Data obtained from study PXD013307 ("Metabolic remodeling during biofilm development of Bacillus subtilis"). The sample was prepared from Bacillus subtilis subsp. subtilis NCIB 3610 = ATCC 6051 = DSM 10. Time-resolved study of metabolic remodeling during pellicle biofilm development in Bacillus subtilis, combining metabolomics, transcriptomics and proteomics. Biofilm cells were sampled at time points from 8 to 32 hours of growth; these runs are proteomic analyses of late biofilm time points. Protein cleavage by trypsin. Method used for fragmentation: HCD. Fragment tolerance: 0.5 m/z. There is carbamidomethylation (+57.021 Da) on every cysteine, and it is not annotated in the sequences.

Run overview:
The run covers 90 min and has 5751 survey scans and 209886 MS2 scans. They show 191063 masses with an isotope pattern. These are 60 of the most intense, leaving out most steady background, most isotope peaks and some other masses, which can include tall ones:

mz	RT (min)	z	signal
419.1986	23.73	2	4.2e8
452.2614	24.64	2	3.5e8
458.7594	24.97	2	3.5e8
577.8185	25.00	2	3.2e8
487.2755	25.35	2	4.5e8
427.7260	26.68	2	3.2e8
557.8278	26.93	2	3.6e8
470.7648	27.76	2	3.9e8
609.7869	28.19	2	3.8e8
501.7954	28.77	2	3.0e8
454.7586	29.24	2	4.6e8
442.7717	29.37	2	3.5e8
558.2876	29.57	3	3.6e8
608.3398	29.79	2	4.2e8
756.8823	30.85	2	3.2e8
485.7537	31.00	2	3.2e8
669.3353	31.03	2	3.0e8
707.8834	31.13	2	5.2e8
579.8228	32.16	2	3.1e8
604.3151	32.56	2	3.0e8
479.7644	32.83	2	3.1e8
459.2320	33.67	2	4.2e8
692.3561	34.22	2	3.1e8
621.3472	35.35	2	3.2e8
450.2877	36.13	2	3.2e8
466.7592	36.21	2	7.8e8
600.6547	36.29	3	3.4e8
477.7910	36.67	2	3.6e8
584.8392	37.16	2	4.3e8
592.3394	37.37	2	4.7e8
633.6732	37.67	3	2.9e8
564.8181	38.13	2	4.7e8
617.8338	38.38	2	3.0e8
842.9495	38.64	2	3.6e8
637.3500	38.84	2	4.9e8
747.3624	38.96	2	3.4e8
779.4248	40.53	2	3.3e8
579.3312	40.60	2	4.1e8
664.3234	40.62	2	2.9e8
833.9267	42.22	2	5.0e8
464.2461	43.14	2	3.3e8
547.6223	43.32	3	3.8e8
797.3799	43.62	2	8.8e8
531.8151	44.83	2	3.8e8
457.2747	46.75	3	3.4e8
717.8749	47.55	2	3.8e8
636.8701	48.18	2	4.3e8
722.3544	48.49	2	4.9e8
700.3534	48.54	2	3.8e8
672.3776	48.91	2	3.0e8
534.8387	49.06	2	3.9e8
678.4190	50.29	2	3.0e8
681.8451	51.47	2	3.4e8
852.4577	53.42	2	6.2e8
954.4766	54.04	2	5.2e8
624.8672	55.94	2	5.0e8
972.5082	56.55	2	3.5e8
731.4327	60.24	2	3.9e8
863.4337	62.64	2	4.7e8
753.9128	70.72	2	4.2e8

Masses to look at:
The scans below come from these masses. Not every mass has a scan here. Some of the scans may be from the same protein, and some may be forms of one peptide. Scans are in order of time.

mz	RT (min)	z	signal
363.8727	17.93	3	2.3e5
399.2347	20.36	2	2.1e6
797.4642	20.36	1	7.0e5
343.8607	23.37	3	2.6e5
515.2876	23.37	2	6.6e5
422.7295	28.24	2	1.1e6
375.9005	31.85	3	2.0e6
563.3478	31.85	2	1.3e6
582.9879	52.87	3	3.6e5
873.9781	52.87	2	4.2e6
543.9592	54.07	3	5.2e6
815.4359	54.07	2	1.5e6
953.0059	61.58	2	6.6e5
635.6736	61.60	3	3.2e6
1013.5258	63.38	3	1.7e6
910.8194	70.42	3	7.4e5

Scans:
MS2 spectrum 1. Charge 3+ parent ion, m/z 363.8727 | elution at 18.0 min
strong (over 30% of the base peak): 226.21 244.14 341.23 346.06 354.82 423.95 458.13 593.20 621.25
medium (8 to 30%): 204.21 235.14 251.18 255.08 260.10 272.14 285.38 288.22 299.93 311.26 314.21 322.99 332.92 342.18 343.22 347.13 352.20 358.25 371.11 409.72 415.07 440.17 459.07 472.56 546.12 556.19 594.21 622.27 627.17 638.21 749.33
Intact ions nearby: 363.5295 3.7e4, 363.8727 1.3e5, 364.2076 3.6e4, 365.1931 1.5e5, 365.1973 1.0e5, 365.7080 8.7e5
Fragment ions: {"244.14": "y2 +PK", "341.23": "y3 +P", "235.14": "y4^2+ +K", "409.72": "y7^2+ +VSY", "272.14": "b2 +DR", "371.11": "b3 +V", "458.13": "b4 +S", "621.25": "b5 +Y", "311.26": "b5^2+", "749.33": "b6 +K", "423.95": "b7^2+ +P", "472.56": "b8^2+ +P", "255.08": "b2-NH3", "440.17": "b4-H2O", "343.22": "a3", "459.07": "b4 13C", "622.27": "b5 13C"}
Possible sequences:
1. DRVSYKPPK (99%)
Protein: Uncharacterized ABC transporter ATP-binding protein YvrO (yvrO, O34979)

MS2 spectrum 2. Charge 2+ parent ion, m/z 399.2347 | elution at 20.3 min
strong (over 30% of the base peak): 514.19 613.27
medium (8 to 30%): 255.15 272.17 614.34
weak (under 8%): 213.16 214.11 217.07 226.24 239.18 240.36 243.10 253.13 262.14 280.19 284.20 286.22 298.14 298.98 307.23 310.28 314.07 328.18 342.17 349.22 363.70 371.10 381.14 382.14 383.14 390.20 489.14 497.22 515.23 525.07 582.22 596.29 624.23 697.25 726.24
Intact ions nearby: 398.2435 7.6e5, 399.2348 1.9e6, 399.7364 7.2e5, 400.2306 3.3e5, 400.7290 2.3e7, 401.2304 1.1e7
Fragment ions: {"272.17": "y2 +PR", "514.19": "y4 +NQ", "613.27": "y5 +V", "307.23": "y5^2+", "726.24": "y6 +L", "363.70": "y6^2+", "284.20": "b3 +ALV", "255.15": "y2-NH3", "497.22": "y4-NH3", "596.29": "y5-NH3", "381.14": "b4-NH3", "515.23": "y4 13C", "614.34": "y5 13C"}
Possible sequences:
1. ALVNQPR (95%)
Protein: Uncharacterized ABC transporter ATP-binding protein YvrO (yvrO, O34979)

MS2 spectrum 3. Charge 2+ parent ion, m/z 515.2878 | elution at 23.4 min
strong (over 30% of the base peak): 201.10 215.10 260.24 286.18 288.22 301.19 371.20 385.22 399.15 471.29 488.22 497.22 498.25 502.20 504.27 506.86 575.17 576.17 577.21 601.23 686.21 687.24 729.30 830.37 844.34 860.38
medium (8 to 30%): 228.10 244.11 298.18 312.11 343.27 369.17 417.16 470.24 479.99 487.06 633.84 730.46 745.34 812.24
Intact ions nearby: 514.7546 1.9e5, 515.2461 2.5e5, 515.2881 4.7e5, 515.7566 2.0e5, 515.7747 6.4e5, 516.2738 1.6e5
Fragment ions: {"288.22": "y2 +IR", "417.16": "y3 +E", "488.22": "y4 +A", "601.23": "y5 +L", "729.30": "y7 +GA", "844.34": "y8 +D", "487.06": "y9^2+ +K", "301.19": "b3 +GKD", "470.24": "y4-H2O", "730.46": "y7 13C"}
Possible sequences:
1. GKDGALAEIR (99%)
Protein: Uncharacterized ABC transporter ATP-binding protein YvrO (yvrO, O34979)

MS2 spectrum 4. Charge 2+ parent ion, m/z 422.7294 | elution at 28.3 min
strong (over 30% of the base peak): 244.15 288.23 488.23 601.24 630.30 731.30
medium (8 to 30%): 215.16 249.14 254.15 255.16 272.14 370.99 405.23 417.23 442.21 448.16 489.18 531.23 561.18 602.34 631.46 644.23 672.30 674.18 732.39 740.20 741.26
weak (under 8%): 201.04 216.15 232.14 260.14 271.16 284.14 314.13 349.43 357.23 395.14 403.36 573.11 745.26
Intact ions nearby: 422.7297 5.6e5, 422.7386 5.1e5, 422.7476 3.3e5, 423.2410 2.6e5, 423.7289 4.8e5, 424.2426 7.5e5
Against scan 3, the neutral mass is about 185.12 Da lighter. Recurring here: scan 3's y2, y3, y4 and y5.
Fragment ions: {"288.23": "y2 +IR", "417.23": "y3 +E", "488.23": "y4 +A", "601.24": "y5 +L", "672.30": "y6 +A", "244.15": "b3 +DGA", "357.23": "b4 +L", "271.16": "y2-NH3", "489.18": "y4 13C", "602.34": "y5 13C"}
Possible sequences:
1. DGALAEIR (90%)
Protein: Uncharacterized ABC transporter ATP-binding protein YvrO (yvrO, O34979)

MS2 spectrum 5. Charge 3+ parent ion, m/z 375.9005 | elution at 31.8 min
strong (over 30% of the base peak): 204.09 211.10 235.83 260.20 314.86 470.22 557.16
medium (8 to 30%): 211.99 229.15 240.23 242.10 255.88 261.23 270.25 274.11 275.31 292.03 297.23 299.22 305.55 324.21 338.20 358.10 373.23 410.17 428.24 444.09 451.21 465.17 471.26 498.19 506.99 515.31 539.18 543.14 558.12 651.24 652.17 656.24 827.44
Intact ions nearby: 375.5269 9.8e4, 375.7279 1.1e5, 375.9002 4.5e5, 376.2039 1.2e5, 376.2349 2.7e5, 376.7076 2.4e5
Fragment ions: {"260.20": "y2 +LK", "373.23": "y3 +I", "470.22": "y4 +P", "235.83": "y4^2+", "827.44": "y7 +EEV", "506.99": "y9^2+ +GK", "299.22": "b3 +LGK", "428.24": "b4 +E", "557.16": "b5 +E", "656.24": "b6 +V", "242.10": "y2-H2O", "410.17": "b4-H2O", "270.25": "b5-H2O^2+", "471.26": "y4 13C", "558.12": "b5 13C"}
Possible sequences:
1. LGKEEVPILK (99%)
Protein: Uncharacterized ABC transporter ATP-binding protein YvrO (yvrO, O34979)

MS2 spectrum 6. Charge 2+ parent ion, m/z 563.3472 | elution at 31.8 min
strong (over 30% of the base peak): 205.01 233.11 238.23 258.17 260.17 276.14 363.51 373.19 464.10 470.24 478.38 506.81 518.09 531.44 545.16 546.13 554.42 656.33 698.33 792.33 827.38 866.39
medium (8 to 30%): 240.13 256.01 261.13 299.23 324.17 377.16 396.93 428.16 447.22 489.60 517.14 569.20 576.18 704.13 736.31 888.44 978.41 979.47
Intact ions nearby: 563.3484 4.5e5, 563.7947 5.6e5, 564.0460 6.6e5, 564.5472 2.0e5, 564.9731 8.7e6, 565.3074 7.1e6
The same neutral mass as scan 5, in a different charge state and at about the same time. Shared peaks include that scan's b3, b4, b6, y2, y3, y4, y7 and y9^2+.
Fragment ions: {"260.17": "y2 +LK", "373.19": "y3 +I", "470.24": "y4 +P", "569.20": "y5 +V", "698.33": "y6 +E", "827.38": "y7 +E", "478.38": "y8^2+ +K", "506.81": "y9^2+ +G", "299.23": "b3 +LGK", "428.16": "b4 +E", "656.33": "b6 +EV", "377.16": "b7^2+ +P", "866.39": "b8 +I", "736.31": "b7-NH3", "554.42": "p-H2O^2+"}
Possible sequences:
1. LGKEEVPILK (99%)
Protein: Uncharacterized ABC transporter ATP-binding protein YvrO (yvrO, O34979)

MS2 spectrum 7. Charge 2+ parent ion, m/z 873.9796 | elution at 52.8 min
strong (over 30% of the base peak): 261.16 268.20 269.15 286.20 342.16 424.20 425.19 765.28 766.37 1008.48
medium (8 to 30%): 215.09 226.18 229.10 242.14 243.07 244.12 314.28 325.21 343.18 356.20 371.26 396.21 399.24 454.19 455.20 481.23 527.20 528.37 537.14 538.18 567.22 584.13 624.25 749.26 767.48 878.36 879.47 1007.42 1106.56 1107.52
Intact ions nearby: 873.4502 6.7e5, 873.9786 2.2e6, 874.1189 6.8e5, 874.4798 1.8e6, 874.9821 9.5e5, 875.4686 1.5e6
Fragment ions: {"261.16": "y2 +NK", "424.20": "y3 +Y", "537.14": "y4 +I", "765.28": "y6 +PM", "878.36": "y7 +L", "1007.42": "y8 +E", "1106.56": "y9 +V", "215.09": "b2 +LT", "286.20": "b3 +A", "399.24": "b4 +L", "527.20": "b5 +Q", "268.20": "b3-H2O", "624.25": "b6-NH3", "371.26": "a4"}
Possible sequences:
1. LTALQNVELPMIYNK (99%)
Protein: Uncharacterized ABC transporter ATP-binding protein YvrO (yvrO, O34979)

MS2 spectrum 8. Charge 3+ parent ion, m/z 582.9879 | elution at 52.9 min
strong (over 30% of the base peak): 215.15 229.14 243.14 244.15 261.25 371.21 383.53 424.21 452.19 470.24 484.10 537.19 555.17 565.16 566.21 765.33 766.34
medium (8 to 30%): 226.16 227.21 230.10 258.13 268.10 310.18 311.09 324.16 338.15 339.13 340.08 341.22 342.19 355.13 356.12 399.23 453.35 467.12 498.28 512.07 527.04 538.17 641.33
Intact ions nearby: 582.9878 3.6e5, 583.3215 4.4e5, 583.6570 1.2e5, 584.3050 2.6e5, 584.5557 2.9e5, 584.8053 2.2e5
Same neutral mass as scan 7, at another charge and at about the same time. Shared peaks include scan 7's b2, b4, y2, y3, y4 and y6.
Fragment ions: {"261.25": "y2 +NK", "424.21": "y3 +Y", "537.19": "y4 +I", "765.33": "y6 +PM", "215.15": "b2 +LT", "399.23": "b4 +AL", "641.33": "b6 +QN", "243.14": "y2-H2O", "268.10": "b3-H2O", "258.13": "a3", "371.21": "b7^2+ or a4", "766.34": "y6 13C"}
Possible sequences:
1. LTALQNVELPMIYNK (99%)
Protein: Uncharacterized ABC transporter ATP-binding protein YvrO (yvrO, O34979)

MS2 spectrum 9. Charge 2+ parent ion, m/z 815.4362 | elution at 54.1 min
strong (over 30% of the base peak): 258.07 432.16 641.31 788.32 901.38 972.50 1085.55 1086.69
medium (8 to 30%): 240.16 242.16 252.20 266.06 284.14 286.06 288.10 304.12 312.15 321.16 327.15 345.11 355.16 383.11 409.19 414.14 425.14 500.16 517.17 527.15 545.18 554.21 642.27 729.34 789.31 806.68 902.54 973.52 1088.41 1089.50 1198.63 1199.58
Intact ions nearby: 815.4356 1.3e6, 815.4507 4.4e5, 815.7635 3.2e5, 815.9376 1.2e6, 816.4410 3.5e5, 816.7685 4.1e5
Fragment ions: {"312.15": "y2 +HR", "425.14": "y3 +L", "554.21": "y4 +E", "641.31": "y5 +S", "788.32": "y6 +F", "901.38": "y7 +L", "972.50": "y8 +A", "1085.55": "y9 +L", "1198.63": "y10 +I", "304.12": "b3 +SSE", "432.16": "b4 +Q", "545.18": "b5 +I", "729.34": "b7 +LA", "286.06": "b3-H2O", "414.14": "b4-H2O", "527.15": "b5-H2O", "517.17": "a5", "806.68": "p-H2O^2+", "642.27": "y5 13C", "789.31": "y6 13C", "902.54": "y7 13C", "973.52": "y8 13C", "1086.69": "y9 13C", "1199.58": "y10 13C"}
Possible sequences:
1. SSEQILALFSELHR (99%)
Protein: Uncharacterized ABC transporter ATP-binding protein YvrO (yvrO, O34979)

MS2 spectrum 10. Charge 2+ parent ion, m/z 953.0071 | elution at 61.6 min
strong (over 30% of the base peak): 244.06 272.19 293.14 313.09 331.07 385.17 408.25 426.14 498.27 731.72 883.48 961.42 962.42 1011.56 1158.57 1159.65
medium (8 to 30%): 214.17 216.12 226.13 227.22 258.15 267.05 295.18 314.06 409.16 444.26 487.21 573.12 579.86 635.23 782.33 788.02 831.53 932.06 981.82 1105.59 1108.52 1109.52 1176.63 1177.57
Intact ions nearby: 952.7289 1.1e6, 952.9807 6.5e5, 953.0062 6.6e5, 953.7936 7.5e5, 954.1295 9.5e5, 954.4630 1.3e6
Fragment ions: {"272.19": "y2 +PR", "385.17": "y3 +L", "498.27": "y4 +L", "635.23": "y5 +H", "782.33": "y6 +F", "883.48": "y7 +T", "1011.56": "y8 +Q", "1158.57": "y9 +F", "579.86": "y9^2+", "731.72": "y12^2+ +GFV", "788.02": "y13^2+ +I", "831.53": "y14^2+ +S", "244.06": "b2 +NE", "331.07": "b3 +S", "444.26": "b4 +I", "226.13": "b2-H2O", "313.09": "b3-H2O", "426.14": "b4-H2O", "216.12": "a2", "1159.65": "y9 13C"}
Possible sequences:
1. NESIGFVFQTFHLLPR (99%)
Protein: Uncharacterized ABC transporter ATP-binding protein YvrO (yvrO, O34979)

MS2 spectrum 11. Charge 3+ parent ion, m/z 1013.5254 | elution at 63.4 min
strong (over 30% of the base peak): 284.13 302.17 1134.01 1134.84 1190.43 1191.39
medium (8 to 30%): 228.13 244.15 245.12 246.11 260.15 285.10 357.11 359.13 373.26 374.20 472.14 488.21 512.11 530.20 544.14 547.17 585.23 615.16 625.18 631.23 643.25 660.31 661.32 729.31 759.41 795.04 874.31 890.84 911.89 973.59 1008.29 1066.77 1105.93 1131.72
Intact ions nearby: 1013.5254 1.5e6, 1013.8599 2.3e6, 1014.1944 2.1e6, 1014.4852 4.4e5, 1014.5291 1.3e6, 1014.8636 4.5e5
Fragment ions: {"260.15": "y2 +LK", "373.26": "y3 +I", "488.21": "y4 +D", "729.31": "y6 +QI", "1134.01": "y20^2+", "1190.43": "y21^2+ +I", "302.17": "b3 +STL", "547.17": "b5 +MN", "660.31": "b6 +I", "284.13": "b3-H2O", "530.20": "b5-NH3", "643.25": "b6-NH3"}
Possible sequences:
1. STLMNIIGCLDRPTSGTYTLDQIDILK (90%)
Protein: Uncharacterized ABC transporter ATP-binding protein YvrO (yvrO, O34979)

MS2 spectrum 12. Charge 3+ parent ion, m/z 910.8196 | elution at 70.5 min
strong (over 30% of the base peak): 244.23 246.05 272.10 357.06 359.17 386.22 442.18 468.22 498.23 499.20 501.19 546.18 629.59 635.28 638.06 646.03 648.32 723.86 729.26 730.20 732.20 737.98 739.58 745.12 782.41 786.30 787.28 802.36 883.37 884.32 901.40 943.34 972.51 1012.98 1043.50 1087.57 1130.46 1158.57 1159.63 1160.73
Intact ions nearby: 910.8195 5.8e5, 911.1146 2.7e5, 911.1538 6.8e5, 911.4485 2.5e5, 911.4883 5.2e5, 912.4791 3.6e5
Compared with scan 10, the neutral mass is about 825.44 Da heavier. The peaks in common include scan 10's y2, y4, y6, y7 and y9.
Fragment ions: {"272.10": "y2 +PR", "498.23": "y4 +LL", "782.41": "y6 +FH", "883.37": "y7 +T", "1158.57": "y9 +FQ", "1087.57": "y18^2+", "357.06": "b4", "635.28": "y5 or b12^2+"}
Possible sequences:
1. DGALAEIRNESIGFVFQTFHLLPR (90%)
Protein: Uncharacterized ABC transporter ATP-binding protein YvrO (yvrO, O34979)

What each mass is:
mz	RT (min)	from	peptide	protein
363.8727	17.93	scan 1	DRVSYKPPK	yvrO
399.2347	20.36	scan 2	ALVNQPR	yvrO
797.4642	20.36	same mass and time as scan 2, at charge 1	ALVNQPR	yvrO
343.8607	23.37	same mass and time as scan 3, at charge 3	GKDGALAEIR	yvrO
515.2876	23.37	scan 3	GKDGALAEIR	yvrO
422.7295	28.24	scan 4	DGALAEIR	yvrO
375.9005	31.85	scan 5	LGKEEVPILK	yvrO
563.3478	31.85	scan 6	LGKEEVPILK	yvrO
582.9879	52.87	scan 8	LTALQNVELPMIYNK	yvrO
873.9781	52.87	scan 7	LTALQNVELPMIYNK	yvrO
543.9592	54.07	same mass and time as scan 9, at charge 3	SSEQILALFSELHR	yvrO
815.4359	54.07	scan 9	SSEQILALFSELHR	yvrO
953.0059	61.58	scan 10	NESIGFVFQTFHLLPR	yvrO
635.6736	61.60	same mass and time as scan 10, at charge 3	NESIGFVFQTFHLLPR	yvrO
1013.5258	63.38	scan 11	STLMNIIGCLDRPTSGTYTLDQIDILK	yvrO
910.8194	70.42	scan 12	DGALAEIRNESIGFVFQTFHLLPR	yvrO

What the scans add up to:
- Scans 1, 2, 3, 4, 5, 6, 7, 8, 9, 10, 11 and 12: 10 peptides of Uncharacterized ABC transporter ATP-binding protein YvrO (yvrO, O34979). These scans cover residues 13-22, 45-112, 133-141, 155-161 and 176-189 of its 229 residues.